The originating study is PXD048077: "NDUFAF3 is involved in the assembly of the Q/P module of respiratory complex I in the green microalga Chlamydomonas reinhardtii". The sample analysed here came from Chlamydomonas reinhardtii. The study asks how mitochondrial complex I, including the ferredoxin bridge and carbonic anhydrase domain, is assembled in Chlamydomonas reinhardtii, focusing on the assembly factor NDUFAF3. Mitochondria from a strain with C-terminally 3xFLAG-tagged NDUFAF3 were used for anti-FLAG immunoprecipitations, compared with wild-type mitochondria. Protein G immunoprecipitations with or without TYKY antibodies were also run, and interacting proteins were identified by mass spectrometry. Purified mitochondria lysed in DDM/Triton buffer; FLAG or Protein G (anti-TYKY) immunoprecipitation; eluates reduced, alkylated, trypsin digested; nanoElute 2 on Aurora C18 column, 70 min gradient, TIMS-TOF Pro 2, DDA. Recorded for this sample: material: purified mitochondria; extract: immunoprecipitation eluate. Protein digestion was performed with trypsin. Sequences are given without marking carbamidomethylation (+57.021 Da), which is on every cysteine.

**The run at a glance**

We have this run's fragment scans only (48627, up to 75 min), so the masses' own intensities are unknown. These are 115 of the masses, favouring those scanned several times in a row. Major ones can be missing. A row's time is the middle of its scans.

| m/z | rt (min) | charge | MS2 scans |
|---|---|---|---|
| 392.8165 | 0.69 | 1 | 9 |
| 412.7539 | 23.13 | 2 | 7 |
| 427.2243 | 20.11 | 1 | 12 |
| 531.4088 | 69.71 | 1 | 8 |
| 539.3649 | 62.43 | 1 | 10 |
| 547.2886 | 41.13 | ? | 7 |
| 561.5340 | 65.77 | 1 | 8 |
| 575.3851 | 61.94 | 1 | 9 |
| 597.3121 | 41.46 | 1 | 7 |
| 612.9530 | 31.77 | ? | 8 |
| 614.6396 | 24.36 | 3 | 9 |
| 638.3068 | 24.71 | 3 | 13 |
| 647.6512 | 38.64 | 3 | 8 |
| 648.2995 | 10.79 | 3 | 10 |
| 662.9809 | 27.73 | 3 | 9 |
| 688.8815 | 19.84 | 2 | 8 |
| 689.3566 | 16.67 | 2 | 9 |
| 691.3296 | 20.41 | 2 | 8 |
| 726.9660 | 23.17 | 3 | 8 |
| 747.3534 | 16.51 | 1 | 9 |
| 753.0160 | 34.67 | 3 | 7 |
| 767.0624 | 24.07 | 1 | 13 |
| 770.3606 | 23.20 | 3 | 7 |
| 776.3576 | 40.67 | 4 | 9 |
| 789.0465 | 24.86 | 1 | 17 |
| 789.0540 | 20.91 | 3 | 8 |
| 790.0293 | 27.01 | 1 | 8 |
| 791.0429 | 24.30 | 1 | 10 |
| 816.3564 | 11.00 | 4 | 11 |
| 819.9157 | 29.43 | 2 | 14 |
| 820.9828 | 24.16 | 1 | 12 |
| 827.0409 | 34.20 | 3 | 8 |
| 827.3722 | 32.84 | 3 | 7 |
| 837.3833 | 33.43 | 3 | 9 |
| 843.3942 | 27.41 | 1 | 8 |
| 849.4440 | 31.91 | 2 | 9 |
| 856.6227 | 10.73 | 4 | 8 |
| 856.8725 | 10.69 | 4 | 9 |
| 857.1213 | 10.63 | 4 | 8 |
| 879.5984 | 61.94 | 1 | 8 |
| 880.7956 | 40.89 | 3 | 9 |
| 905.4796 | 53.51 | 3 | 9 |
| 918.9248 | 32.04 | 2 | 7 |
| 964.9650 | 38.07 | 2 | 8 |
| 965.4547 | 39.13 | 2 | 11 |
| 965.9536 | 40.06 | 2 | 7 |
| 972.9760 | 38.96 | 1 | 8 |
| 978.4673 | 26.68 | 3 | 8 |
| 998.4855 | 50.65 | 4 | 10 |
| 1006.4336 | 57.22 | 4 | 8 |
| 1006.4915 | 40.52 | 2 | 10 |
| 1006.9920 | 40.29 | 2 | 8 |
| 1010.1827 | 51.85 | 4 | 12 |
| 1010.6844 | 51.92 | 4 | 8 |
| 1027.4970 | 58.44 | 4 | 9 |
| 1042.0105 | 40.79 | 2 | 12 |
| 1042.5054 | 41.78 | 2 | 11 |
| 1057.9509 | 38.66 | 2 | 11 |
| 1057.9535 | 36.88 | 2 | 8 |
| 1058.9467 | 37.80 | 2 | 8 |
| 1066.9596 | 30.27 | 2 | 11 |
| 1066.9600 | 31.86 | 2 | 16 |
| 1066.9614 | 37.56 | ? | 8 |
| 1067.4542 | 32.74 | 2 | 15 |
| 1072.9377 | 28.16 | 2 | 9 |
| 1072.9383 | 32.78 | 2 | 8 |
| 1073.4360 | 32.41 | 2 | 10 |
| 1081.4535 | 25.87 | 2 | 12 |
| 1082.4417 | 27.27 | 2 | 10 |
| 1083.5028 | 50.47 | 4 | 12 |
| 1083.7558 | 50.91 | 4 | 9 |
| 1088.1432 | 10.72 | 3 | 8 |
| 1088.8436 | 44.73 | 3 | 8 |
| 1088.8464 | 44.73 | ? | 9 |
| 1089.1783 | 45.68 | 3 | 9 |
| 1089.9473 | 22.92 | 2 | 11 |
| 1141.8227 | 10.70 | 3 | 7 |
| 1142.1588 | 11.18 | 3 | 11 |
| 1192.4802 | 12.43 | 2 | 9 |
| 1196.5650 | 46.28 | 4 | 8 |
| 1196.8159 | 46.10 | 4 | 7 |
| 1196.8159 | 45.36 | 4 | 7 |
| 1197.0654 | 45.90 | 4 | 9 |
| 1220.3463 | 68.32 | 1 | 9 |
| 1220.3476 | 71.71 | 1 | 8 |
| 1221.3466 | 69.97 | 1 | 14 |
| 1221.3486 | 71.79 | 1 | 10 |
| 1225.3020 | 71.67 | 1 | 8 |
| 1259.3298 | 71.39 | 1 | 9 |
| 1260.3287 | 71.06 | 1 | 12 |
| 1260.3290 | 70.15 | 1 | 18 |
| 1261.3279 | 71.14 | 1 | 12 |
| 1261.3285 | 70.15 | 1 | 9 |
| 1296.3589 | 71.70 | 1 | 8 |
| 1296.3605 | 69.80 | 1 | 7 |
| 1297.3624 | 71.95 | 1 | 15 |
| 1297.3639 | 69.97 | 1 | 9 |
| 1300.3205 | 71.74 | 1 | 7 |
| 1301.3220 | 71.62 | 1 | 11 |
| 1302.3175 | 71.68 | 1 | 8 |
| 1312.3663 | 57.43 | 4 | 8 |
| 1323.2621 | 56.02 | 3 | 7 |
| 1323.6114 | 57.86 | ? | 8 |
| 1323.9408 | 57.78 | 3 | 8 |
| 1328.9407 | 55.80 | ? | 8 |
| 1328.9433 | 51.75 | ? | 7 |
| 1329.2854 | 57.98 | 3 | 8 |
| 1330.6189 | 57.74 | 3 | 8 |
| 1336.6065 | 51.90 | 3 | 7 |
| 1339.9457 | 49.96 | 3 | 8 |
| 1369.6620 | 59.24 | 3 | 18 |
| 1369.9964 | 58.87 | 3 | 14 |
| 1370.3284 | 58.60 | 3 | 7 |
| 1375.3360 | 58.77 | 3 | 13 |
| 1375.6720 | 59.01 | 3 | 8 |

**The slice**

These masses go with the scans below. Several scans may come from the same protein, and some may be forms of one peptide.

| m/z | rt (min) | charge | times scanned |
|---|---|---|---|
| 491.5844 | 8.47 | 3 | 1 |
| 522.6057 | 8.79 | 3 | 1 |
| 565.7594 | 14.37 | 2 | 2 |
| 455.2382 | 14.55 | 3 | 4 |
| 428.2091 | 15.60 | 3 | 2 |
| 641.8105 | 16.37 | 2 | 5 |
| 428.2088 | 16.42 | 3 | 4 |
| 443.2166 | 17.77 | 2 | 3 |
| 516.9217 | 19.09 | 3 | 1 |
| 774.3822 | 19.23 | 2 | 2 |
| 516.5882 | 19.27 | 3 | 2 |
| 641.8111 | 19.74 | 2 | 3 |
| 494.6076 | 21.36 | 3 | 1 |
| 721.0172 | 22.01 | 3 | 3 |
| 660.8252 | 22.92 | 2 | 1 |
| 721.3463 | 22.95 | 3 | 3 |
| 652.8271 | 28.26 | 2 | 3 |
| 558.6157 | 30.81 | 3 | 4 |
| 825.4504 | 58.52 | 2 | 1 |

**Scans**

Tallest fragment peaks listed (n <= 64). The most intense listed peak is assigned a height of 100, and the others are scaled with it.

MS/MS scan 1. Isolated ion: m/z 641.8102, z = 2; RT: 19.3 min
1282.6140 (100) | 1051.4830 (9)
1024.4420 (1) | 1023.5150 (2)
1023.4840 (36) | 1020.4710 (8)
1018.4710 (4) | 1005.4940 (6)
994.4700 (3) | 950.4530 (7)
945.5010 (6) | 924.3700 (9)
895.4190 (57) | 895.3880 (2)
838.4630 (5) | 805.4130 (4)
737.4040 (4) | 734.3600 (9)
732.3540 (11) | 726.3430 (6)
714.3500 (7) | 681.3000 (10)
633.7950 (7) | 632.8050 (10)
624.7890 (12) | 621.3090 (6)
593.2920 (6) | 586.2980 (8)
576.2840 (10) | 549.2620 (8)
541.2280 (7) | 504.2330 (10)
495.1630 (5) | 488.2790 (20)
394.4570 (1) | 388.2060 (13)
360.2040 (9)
Best match: MKQYEDELAR
Confidence: near certain, 99%
Also possible: nothing close
From: AAA+ ATPase domain-containing protein (CHLRE_03g144967v5, A0A2K3DV76)
Annotated peaks: {"a3": 360.2040, "b3": 388.2060, "y4": 488.2790, "y9²⁺": 576.2840, "p-H2O²⁺": 632.8050, "y6-H2O": 714.3500, "y6": 732.3540, "y7": 895.4190, "b7": 924.3700, "y8": 1023.4840, "p": 1282.6140}

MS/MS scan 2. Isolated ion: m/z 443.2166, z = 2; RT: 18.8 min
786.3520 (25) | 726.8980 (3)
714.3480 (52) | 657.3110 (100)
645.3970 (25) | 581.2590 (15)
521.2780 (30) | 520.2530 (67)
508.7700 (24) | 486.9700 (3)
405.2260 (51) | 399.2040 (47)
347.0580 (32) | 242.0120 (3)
Best match: DLHDMVR
Confidence: near certain, 98%
Also possible: nothing close
From: AAA+ ATPase domain-containing protein (CHLRE_03g144967v5, A0A2K3DV76)
Annotated peaks: {"y3": 405.2260, "y4": 520.2530, "y5": 657.3110}

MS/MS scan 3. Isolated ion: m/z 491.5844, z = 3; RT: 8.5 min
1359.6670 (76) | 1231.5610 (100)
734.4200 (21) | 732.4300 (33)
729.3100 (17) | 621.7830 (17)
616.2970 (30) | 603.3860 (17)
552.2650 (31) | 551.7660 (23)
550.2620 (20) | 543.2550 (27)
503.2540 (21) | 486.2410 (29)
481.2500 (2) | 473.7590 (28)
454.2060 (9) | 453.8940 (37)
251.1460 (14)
Best match: IKEARENEDVNR
Confidence: very likely, 90%
Also possible: nothing close
From: AAA+ ATPase domain-containing protein (CHLRE_03g144967v5, A0A2K3DV76)
Annotated peaks: {"y11³⁺": 453.8940, "y4": 503.2540, "b9²⁺": 543.2550, "y9²⁺": 551.7660, "y9²⁺+i": 552.2650, "y10²⁺": 616.2970, "y6-NH3": 729.3100, "y10": 1231.5610, "y11": 1359.6670}

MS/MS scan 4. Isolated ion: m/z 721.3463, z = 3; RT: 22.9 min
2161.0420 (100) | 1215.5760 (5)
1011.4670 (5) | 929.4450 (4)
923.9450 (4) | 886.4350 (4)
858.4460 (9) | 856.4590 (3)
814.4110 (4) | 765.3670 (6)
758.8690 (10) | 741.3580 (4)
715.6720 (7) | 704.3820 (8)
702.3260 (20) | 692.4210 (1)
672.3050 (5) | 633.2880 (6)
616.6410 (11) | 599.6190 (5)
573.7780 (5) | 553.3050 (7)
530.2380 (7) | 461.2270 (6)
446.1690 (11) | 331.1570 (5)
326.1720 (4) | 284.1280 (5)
Best match: NAEMAKLQEEASARAEQER isolated at M+1
Confidence: very likely, 95%
Also possible: nothing close
From: AAA+ ATPase domain-containing protein (CHLRE_03g144967v5, A0A2K3DV76)
Annotated peaks: {"b4": 446.1690, "y10²⁺": 573.7780, "y12²⁺": 702.3260, "b7-NH3": 741.3580, "y13²⁺": 758.8690, "b14²⁺": 765.3670, "y14-NH3²⁺": 814.4110, "y15²⁺": 858.4460, "b8": 886.4350, "y16²⁺": 923.9450, "b17²⁺": 929.4450, "b11": 1215.5760}

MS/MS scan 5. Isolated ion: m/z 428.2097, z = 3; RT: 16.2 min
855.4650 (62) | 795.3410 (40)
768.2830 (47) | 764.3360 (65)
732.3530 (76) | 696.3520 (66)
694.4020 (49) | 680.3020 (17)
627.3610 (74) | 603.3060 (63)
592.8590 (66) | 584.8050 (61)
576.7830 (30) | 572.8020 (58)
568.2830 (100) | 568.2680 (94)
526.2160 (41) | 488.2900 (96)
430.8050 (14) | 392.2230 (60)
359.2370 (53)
Best match: MKQYEDELAR
Confidence: very likely, 90%
Also possible: nothing close
From: AAA+ ATPase domain-containing protein (CHLRE_03g144967v5, A0A2K3DV76)
Annotated peaks: {"y3": 359.2370, "y4": 488.2900, "y5": 603.3060, "b5": 680.3020, "y6": 732.3530, "b6": 795.3410}

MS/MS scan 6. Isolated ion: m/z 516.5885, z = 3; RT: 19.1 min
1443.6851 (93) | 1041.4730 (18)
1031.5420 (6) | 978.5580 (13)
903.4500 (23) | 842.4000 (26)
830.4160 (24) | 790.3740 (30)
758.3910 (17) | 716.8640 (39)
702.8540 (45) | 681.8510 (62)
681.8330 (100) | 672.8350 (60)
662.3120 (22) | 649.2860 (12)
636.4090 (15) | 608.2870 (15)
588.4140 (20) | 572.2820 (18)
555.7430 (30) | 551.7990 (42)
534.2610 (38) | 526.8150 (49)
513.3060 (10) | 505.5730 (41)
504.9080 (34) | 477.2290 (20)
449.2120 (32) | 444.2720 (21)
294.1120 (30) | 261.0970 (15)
Best match: NAEMAKLQEEASAR
Confidence: near certain, 99%
Also possible: nothing close
From: AAA+ ATPase domain-containing protein (CHLRE_03g144967v5, A0A2K3DV76)
Annotated peaks: {"y10²⁺": 551.7990, "b11²⁺": 608.2870, "y6": 662.3120, "y12-H2O²⁺": 672.8350, "y12²⁺": 681.8330, "b7": 758.3910, "y7": 790.3740, "y8": 903.4500, "y9": 1031.5420}

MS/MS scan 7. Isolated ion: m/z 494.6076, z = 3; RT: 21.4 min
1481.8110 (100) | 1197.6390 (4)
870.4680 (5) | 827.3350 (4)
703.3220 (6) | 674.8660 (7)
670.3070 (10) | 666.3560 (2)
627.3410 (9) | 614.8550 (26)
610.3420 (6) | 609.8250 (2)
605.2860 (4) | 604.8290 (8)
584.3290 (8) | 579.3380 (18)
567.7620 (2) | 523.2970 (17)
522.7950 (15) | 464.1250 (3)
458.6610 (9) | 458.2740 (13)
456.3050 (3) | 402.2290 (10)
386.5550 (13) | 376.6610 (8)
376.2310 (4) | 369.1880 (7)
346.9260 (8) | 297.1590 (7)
Best match: (pyro)-QAAALEKEREVVR
Confidence: very likely, 90%
Also possible: nothing close
From: AAA+ ATPase domain-containing protein (CHLRE_03g144967v5, A0A2K3DV76)
Annotated peaks: {"y7²⁺": 458.2740, "y8²⁺": 522.7950, "y8²⁺+i": 523.2970, "y9²⁺": 579.3380, "y10²⁺": 614.8550, "p": 1481.8110}

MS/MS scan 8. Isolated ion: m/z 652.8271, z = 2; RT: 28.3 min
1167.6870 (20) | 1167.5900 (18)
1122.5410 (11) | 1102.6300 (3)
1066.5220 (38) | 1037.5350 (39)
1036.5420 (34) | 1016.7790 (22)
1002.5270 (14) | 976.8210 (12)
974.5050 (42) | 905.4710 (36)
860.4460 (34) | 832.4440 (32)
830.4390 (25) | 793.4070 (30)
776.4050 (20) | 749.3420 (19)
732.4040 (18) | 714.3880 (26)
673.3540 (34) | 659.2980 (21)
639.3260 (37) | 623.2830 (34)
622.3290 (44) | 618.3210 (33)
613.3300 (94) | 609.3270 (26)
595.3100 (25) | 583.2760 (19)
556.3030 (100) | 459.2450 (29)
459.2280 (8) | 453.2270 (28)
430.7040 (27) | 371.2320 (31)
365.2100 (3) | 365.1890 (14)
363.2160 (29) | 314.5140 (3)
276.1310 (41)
Best match: HMLFYGPPGTGK
Confidence: very likely, 90%
Also possible: nothing close
From: AAA+ ATPase domain-containing protein (CHLRE_03g144967v5, A0A2K3DV76)
Annotated peaks: {"y9-H2O²⁺": 453.2270, "y6": 556.3030, "y7-H2O": 595.3100, "y7": 613.3300, "b6": 749.3420, "y8": 776.4050, "y10": 1036.5420, "y11": 1167.5900}

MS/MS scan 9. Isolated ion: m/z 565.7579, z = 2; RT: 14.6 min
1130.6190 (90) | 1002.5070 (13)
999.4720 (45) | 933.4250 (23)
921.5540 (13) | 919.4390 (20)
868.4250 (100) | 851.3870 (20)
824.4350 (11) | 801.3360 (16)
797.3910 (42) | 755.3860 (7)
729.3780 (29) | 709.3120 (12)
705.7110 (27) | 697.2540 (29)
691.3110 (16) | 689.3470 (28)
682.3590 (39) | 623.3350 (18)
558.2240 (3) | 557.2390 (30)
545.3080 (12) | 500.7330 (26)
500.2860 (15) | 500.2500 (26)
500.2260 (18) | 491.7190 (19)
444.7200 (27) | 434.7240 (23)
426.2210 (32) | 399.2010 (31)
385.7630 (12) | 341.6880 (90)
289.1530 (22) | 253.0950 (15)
Best match: MMADHELQR
Confidence: near certain, 99%
Also possible: nothing close
From: AAA+ ATPase domain-containing protein (CHLRE_03g144967v5, A0A2K3DV76)
Annotated peaks: {"internal DH": 253.0950, "y5²⁺": 341.6880, "y6²⁺": 399.2010, "y7²⁺": 434.7240, "y8-NH3²⁺": 491.7190, "y8²⁺": 500.2500, "y4": 545.3080, "p-NH3²⁺": 557.2390, "y5": 682.3590, "b6-H2O": 697.2540, "y6": 797.3910, "y7-NH3": 851.3870, "y7": 868.4250, "y8": 999.4720}

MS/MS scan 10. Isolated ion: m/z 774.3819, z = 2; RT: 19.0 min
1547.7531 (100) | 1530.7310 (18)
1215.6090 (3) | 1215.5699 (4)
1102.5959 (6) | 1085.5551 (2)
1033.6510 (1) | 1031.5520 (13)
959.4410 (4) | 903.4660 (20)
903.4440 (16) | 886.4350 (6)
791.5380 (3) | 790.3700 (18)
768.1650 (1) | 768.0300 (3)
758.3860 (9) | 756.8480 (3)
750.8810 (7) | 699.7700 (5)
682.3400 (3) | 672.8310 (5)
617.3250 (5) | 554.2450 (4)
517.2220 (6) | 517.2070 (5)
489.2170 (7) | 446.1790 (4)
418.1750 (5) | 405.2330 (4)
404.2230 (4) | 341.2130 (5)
The same neutral mass as scan 6, in a different charge state and at about the same time. Recurring here: scan 6's b7, y7, y8 and y9.
Best match: NAEMAKLQEEASAR
Confidence: near certain, 99%
Also possible: nothing close
From: AAA+ ATPase domain-containing protein (CHLRE_03g144967v5, A0A2K3DV76)
Annotated peaks: {"y4": 404.2230, "a4": 418.1750, "b4": 446.1790, "a5": 489.2170, "b5": 517.2070, "y11²⁺": 617.3250, "y12-H2O²⁺": 672.8310, "b7": 758.3860, "y7": 790.3700, "b8": 886.4350, "y8": 903.4440, "y9": 1031.5520, "y10-NH3": 1085.5551, "y10": 1102.5959, "b11": 1215.5699, "y11-H2O": 1215.6090, "p": 1547.7531}

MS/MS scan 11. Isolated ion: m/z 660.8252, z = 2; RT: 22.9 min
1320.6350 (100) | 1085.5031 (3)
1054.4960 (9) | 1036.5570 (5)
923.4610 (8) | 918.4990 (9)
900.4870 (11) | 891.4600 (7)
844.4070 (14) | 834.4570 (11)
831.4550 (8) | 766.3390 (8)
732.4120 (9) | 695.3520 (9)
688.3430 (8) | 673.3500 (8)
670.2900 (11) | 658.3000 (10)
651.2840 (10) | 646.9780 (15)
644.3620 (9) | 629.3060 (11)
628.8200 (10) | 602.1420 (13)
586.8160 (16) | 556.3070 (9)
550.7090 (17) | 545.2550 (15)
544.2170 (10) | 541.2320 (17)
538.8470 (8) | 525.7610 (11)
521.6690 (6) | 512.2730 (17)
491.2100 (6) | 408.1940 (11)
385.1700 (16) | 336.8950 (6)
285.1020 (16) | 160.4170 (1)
Best match: HM(ox)LFYGPPGTGK
Confidence: very likely, 90%
Also possible: nothing close
From: AAA+ ATPase domain-containing protein (CHLRE_03g144967v5, A0A2K3DV76)
Annotated peaks: {"b2": 285.1020, "b4": 545.2550, "y6": 556.3070, "y9": 923.4610, "y10": 1036.5570, "p": 1320.6350}

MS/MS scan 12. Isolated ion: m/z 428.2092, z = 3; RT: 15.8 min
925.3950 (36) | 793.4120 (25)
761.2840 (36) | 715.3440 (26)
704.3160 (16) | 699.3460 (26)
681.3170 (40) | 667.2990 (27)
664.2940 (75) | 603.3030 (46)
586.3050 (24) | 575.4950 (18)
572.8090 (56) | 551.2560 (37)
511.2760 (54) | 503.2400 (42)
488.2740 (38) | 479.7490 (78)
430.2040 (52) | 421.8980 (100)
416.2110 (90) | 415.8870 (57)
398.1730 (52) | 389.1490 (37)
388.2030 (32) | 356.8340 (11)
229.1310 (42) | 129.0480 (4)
Best match: MKQYEDELAR
Confidence: very likely, 90%
Also possible: nothing close
From: AAA+ ATPase domain-containing protein (CHLRE_03g144967v5, A0A2K3DV76)
Annotated peaks: {"y2-NH3": 229.1310, "b3": 388.2030, "b6²⁺": 398.1730, "y4": 488.2740, "y8-H2O²⁺": 503.2400, "b4": 551.2560, "y5": 603.3030}

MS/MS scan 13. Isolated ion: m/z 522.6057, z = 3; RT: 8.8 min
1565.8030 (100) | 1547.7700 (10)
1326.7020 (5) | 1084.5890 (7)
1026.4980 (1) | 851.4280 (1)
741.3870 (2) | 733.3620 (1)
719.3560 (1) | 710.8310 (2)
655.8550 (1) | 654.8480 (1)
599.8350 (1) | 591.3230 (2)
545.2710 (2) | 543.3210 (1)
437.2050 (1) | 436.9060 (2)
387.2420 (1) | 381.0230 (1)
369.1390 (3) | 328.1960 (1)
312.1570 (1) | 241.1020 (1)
Best match: (pyro)-QQEISKQAEHKEK
Confidence: very likely, 90%
Also possible: nothing close
From: AAA+ ATPase domain-containing protein (CHLRE_03g144967v5, A0A2K3DV76)
Annotated peaks: {"b3": 369.1390, "y11-H2O²⁺": 654.8480, "y12-NH3²⁺": 719.3560, "y6": 741.3870, "y7-H2O": 851.4280, "y9": 1084.5890, "y11": 1326.7020}

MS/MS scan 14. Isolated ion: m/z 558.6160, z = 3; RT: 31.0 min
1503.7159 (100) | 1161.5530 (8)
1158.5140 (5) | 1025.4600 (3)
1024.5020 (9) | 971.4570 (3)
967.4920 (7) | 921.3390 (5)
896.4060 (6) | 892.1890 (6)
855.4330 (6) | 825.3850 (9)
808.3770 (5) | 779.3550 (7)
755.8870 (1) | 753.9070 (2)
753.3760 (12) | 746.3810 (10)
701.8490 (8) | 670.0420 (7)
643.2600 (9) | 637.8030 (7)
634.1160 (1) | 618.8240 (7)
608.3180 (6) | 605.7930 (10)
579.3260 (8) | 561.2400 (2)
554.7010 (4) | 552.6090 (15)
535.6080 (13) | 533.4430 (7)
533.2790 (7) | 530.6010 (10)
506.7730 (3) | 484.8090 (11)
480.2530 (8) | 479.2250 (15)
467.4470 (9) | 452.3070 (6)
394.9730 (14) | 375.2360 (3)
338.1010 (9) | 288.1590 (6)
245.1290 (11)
Best match: AVTQLHQTFDWAEK
Confidence: very likely, 90%
Also possible: nothing close
From: AAA+ ATPase domain-containing protein (CHLRE_03g144967v5, A0A2K3DV76)
Annotated peaks: {"y4": 533.2790, "p-H2O³⁺": 552.6090, "y10²⁺": 637.8030, "y11²⁺": 701.8490, "y7": 896.4060, "y9": 1161.5530, "y12": 1503.7159}

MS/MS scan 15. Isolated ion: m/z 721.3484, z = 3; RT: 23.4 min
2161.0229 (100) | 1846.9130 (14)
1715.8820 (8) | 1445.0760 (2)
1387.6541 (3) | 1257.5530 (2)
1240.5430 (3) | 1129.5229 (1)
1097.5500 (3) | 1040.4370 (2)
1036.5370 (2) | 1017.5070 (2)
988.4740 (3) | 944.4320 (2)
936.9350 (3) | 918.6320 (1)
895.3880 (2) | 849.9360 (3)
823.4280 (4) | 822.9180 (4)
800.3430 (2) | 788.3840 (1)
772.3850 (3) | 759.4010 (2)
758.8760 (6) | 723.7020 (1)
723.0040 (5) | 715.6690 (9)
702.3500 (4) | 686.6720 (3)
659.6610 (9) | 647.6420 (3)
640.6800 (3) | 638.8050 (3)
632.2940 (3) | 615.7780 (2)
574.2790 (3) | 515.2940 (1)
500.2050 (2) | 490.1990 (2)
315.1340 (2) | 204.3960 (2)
Best match: NAEMAKLQEEASARAEQER isolated at M+1
Confidence: very likely, 90%
Also possible: nothing close
From: AAA+ ATPase domain-containing protein (CHLRE_03g144967v5, A0A2K3DV76)
Annotated peaks: {"b3": 315.1340, "y5": 632.2940, "y13²⁺": 758.8760, "y14²⁺": 822.9180, "y15-NH3²⁺": 849.9360, "y17²⁺": 988.4740, "y9": 1017.5070, "y10-NH3": 1129.5229, "y15": 1715.8820, "y16": 1846.9130, "p": 2161.0229}

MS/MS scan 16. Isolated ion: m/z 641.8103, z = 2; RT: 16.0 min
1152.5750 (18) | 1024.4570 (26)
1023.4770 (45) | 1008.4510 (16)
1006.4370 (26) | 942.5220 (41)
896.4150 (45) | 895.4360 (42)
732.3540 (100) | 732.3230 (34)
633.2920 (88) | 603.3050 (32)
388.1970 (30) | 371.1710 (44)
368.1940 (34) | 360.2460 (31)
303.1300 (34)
The same precursor as scan 1, but 3 min earlier. Recurring here: that scan's b3, y6 and y8.
Best match: MKQYEDELAR
Confidence: very likely, 90%
Also possible: nothing close
From: AAA+ ATPase domain-containing protein (CHLRE_03g144967v5, A0A2K3DV76)
Annotated peaks: {"b3-NH3": 371.1710, "b3": 388.1970, "y5": 603.3050, "p-NH3²⁺": 633.2920, "y6": 732.3540, "y8-NH3": 1006.4370, "y8": 1023.4770}

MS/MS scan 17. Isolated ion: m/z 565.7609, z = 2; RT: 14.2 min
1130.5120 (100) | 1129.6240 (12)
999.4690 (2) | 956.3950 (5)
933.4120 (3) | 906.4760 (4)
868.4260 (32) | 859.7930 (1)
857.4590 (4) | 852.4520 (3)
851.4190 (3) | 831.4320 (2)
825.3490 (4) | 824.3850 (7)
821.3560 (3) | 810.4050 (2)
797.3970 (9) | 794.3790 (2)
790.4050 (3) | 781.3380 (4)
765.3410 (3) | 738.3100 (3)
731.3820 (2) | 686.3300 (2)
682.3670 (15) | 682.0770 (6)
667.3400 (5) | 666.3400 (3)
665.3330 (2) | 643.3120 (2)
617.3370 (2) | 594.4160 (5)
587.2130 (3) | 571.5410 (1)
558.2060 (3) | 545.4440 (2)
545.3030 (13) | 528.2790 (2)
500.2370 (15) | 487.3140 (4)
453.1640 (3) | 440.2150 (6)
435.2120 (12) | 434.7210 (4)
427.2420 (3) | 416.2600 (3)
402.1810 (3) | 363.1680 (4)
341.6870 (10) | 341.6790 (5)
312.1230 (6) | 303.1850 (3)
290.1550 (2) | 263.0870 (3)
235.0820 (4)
The same precursor as scan 9 and at about the same time. The peaks in common include that scan's y4, y5, y5²⁺, y6, y7, y7²⁺, y8 and y8²⁺.
Best match: MMADHELQR
Confidence: near certain, 99%
Also possible: nothing close
From: AAA+ ATPase domain-containing protein (CHLRE_03g144967v5, A0A2K3DV76)
Annotated peaks: {"b2": 263.0870, "y5²⁺": 341.6870, "y3": 416.2600, "y7²⁺": 434.7210, "y8²⁺": 500.2370, "y4-NH3": 528.2790, "y4": 545.3030, "y5-NH3": 665.3330, "y5": 682.3670, "y6": 797.3970, "y7": 868.4260, "b8": 956.3950, "y8": 999.4690, "p": 1130.5120}

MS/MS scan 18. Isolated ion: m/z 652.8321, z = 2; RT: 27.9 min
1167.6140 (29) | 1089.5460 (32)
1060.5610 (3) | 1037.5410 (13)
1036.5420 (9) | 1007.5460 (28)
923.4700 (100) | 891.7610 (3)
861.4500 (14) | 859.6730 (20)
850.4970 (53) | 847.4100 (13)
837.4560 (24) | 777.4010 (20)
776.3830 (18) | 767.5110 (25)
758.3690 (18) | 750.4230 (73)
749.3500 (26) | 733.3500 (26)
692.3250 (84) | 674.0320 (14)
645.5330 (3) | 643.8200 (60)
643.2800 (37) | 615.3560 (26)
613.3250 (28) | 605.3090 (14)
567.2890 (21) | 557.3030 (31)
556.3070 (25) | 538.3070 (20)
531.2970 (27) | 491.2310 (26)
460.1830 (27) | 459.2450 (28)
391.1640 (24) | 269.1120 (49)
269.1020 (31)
The same precursor as scan 8 and at about the same time. Shared peaks include scan 8's b6, y6, y7 and y10.
Best match: HMLFYGPPGTGK
Confidence: very likely, 90%
Also possible: nothing close
From: AAA+ ATPase domain-containing protein (CHLRE_03g144967v5, A0A2K3DV76)
Annotated peaks: {"b2": 269.1020, "y6-H2O": 538.3070, "y6": 556.3070, "y7": 613.3250, "p-H2O²⁺": 643.8200, "b5": 692.3250, "b6": 749.3500, "y8-H2O": 758.3690, "y8": 776.3830, "y9": 923.4700, "y10": 1036.5420}

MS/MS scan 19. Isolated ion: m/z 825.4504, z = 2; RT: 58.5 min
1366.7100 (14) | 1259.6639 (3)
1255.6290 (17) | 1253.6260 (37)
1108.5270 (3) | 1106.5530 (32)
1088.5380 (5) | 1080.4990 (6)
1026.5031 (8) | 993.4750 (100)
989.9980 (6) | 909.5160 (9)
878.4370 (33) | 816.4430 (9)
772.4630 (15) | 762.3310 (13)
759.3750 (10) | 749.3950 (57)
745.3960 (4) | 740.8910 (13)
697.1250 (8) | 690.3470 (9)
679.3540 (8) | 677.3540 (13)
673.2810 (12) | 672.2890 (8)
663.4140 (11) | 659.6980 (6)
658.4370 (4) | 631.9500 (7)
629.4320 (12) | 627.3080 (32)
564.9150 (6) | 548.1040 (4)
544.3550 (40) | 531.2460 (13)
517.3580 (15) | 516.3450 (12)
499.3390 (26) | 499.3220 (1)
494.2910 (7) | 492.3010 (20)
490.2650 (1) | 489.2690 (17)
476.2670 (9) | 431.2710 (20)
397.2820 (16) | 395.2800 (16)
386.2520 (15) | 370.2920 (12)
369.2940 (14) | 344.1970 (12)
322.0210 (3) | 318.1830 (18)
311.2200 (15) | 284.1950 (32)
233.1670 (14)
Best match: GLLLFIDEADAFLGR
Confidence: near certain, 99%
Also possible: nothing close
From: AAA+ ATPase domain-containing protein (CHLRE_03g144967v5, A0A2K3DV76)
Annotated peaks: {"b3": 284.1950, "internal FLG": 318.1830, "b4": 397.2820, "internal LFID": 489.2690, "y4": 492.3010, "b5": 544.3550, "y11²⁺": 627.3080, "y7": 749.3950, "b7": 772.4630, "p-H2O²⁺": 816.4430, "y8": 878.4370, "y9": 993.4750, "y10-H2O": 1088.5380, "y10": 1106.5530, "y11": 1253.6260, "y12": 1366.7100}

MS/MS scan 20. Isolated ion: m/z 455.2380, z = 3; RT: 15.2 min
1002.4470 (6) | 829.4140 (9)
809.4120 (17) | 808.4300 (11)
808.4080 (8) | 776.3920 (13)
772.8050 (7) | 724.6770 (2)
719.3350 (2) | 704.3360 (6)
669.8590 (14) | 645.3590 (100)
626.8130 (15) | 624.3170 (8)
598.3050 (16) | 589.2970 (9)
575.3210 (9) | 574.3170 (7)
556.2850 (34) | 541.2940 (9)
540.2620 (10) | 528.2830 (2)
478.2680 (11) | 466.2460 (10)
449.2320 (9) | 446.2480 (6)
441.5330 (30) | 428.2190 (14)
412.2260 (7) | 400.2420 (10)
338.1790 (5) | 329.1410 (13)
Best match: RAAEQYAADLQK
Confidence: very likely, 90%
Also possible: nothing close
From: AAA+ ATPase domain-containing protein (CHLRE_03g144967v5, A0A2K3DV76)
Annotated peaks: {"b4": 428.2190, "p-H2O³⁺": 449.2320, "b5": 556.2850, "y5": 574.3170, "y6": 645.3590, "b6": 719.3350, "y7": 808.4300}

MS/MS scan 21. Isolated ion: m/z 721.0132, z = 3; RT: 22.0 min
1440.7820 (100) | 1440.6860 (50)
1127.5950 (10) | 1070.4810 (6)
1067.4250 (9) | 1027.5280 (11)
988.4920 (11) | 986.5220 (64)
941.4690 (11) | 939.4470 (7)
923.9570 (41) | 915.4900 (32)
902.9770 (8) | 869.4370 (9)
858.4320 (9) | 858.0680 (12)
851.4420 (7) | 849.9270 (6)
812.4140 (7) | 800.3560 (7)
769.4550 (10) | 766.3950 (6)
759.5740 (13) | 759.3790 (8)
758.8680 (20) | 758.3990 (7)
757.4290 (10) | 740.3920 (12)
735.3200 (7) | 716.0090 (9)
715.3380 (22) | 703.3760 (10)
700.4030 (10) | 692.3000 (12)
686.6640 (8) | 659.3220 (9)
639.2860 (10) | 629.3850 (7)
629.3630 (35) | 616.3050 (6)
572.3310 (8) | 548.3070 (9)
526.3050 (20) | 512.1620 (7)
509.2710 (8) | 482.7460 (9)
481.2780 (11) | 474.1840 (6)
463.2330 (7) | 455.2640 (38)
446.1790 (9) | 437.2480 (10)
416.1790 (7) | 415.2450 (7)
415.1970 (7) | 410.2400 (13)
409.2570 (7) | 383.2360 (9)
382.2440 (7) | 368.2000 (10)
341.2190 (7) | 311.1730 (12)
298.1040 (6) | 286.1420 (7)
Compared with scan 10, the neutral mass is about 613.27 Da heavier. Shared peaks include that scan's b4 and b7. Moved by the same mass, divided by the ion's charge: scan 10's y11²⁺ to 923.9570 (y16²⁺ here).
Best match: NAEMAKLQEEASARAEQER
Confidence: likely, 80%
Also possible: something else (long shot, 20%)
From: AAA+ ATPase domain-containing protein (CHLRE_03g144967v5, A0A2K3DV76), if the peptide is right
Annotated peaks: {"b3-NH3": 298.1040, "y3-NH3": 415.1970, "b4": 446.1790, "y17³⁺": 659.3220, "p-NH3³⁺": 715.3380, "b7-H2O": 740.3920, "b7": 758.3990, "y13²⁺": 758.8680, "y15-NH3²⁺": 849.9270, "y15²⁺": 858.4320, "b8-NH3": 869.4370, "y16²⁺": 923.9570, "y17²⁺": 988.4920}

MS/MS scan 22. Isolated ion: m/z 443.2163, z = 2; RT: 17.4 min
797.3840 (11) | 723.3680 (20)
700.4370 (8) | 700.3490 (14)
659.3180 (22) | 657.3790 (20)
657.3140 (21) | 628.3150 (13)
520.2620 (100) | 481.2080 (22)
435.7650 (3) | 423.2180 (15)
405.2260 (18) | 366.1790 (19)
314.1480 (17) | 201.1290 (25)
Same precursor as scan 2. Recurring here: that scan's y3, y4 and y5.
Best match: DLHDMVR
Confidence: very likely, 95%
Also possible: nothing close
From: AAA+ ATPase domain-containing protein (CHLRE_03g144967v5, A0A2K3DV76)
Annotated peaks: {"b3": 366.1790, "y3": 405.2260, "b4": 481.2080, "y4": 520.2620, "y5": 657.3140}

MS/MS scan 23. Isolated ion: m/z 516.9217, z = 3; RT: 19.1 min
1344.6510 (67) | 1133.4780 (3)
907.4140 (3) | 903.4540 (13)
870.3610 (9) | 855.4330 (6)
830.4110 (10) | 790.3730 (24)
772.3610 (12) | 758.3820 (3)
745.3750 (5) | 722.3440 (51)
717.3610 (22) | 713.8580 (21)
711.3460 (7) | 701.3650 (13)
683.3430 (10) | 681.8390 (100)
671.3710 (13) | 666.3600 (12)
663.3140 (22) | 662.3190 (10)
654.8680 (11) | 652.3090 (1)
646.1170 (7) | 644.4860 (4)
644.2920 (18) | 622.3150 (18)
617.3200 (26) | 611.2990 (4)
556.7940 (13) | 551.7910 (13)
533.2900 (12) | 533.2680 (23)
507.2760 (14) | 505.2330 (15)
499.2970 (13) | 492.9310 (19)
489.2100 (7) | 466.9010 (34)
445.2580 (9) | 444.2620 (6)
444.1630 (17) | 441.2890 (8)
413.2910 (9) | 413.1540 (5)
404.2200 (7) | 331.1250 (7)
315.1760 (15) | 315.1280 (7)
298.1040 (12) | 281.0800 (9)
Best match: NAEMAKLQEEASAR isolated at M+1
Confidence: near certain, 99%
Also possible: nothing close
From: AAA+ ATPase domain-containing protein (CHLRE_03g144967v5, A0A2K3DV76)
Annotated peaks: {"b3-NH3": 298.1040, "b3": 315.1280, "y3-H2O": 315.1760, "y4": 404.2200, "internal MAKL": 444.2620, "y9-H2O²⁺": 507.2760, "y5": 533.2680, "y10²⁺": 551.7910, "y11²⁺": 617.3200, "y6-H2O": 644.2920, "y6": 662.3190, "y12²⁺": 681.8390, "y13²⁺": 717.3610, "b7": 758.3820, "y7-H2O": 772.3610, "y7": 790.3730, "y8": 903.4540, "y12-H2O": 1344.6510}

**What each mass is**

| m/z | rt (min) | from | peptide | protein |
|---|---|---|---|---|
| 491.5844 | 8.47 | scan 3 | IKEARENEDVNR | AAA+ ATPase domain-containing protein (A0A2K3DV76) |
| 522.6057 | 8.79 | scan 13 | (pyro)-QQEISKQAEHKEK | AAA+ ATPase domain-containing protein (A0A2K3DV76) |
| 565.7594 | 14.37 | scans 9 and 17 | MMADHELQR | AAA+ ATPase domain-containing protein (A0A2K3DV76) |
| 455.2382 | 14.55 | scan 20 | RAAEQYAADLQK | AAA+ ATPase domain-containing protein (A0A2K3DV76) |
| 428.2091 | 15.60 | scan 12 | MKQYEDELAR | AAA+ ATPase domain-containing protein (A0A2K3DV76) |
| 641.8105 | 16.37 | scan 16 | MKQYEDELAR | AAA+ ATPase domain-containing protein (A0A2K3DV76) |
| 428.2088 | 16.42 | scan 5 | MKQYEDELAR | AAA+ ATPase domain-containing protein (A0A2K3DV76) |
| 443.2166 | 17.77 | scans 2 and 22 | DLHDMVR | AAA+ ATPase domain-containing protein (A0A2K3DV76) |
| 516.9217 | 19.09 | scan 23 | NAEMAKLQEEASAR isolated at M+1 | AAA+ ATPase domain-containing protein (A0A2K3DV76) |
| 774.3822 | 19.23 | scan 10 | NAEMAKLQEEASAR | AAA+ ATPase domain-containing protein (A0A2K3DV76) |
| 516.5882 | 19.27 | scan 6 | NAEMAKLQEEASAR | AAA+ ATPase domain-containing protein (A0A2K3DV76) |
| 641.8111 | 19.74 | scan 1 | MKQYEDELAR | AAA+ ATPase domain-containing protein (A0A2K3DV76) |
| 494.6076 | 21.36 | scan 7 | (pyro)-QAAALEKEREVVR | AAA+ ATPase domain-containing protein (A0A2K3DV76) |
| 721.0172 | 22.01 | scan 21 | NAEMAKLQEEASARAEQER (uncertain) | AAA+ ATPase domain-containing protein (A0A2K3DV76), if the peptide is right |
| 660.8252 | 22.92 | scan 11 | HM(ox)LFYGPPGTGK | AAA+ ATPase domain-containing protein (A0A2K3DV76) |
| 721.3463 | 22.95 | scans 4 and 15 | NAEMAKLQEEASARAEQER isolated at M+1 | AAA+ ATPase domain-containing protein (A0A2K3DV76) |
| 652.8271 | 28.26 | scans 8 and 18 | HMLFYGPPGTGK | AAA+ ATPase domain-containing protein (A0A2K3DV76) |
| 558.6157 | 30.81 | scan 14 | AVTQLHQTFDWAEK | AAA+ ATPase domain-containing protein (A0A2K3DV76) |
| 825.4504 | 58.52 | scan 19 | GLLLFIDEADAFLGR | AAA+ ATPase domain-containing protein (A0A2K3DV76) |

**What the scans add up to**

- Scans 1, 2, 3, 4, 5, 6, 7, 8, 9, 10, 11, 12, 13, 14, 15, 16, 17, 18, 19, 20, 22 and 23: 12 peptides of AAA+ ATPase domain-containing protein (CHLRE_03g144967v5, A0A2K3DV76). These scans cover residues 76-88, 95-107, 125-134, 137-145, 148-166, 178-189, 204-215, 329-335, 353-364, 394-407 and 411-425 of its 621 residues. Scan 21 may belong here too.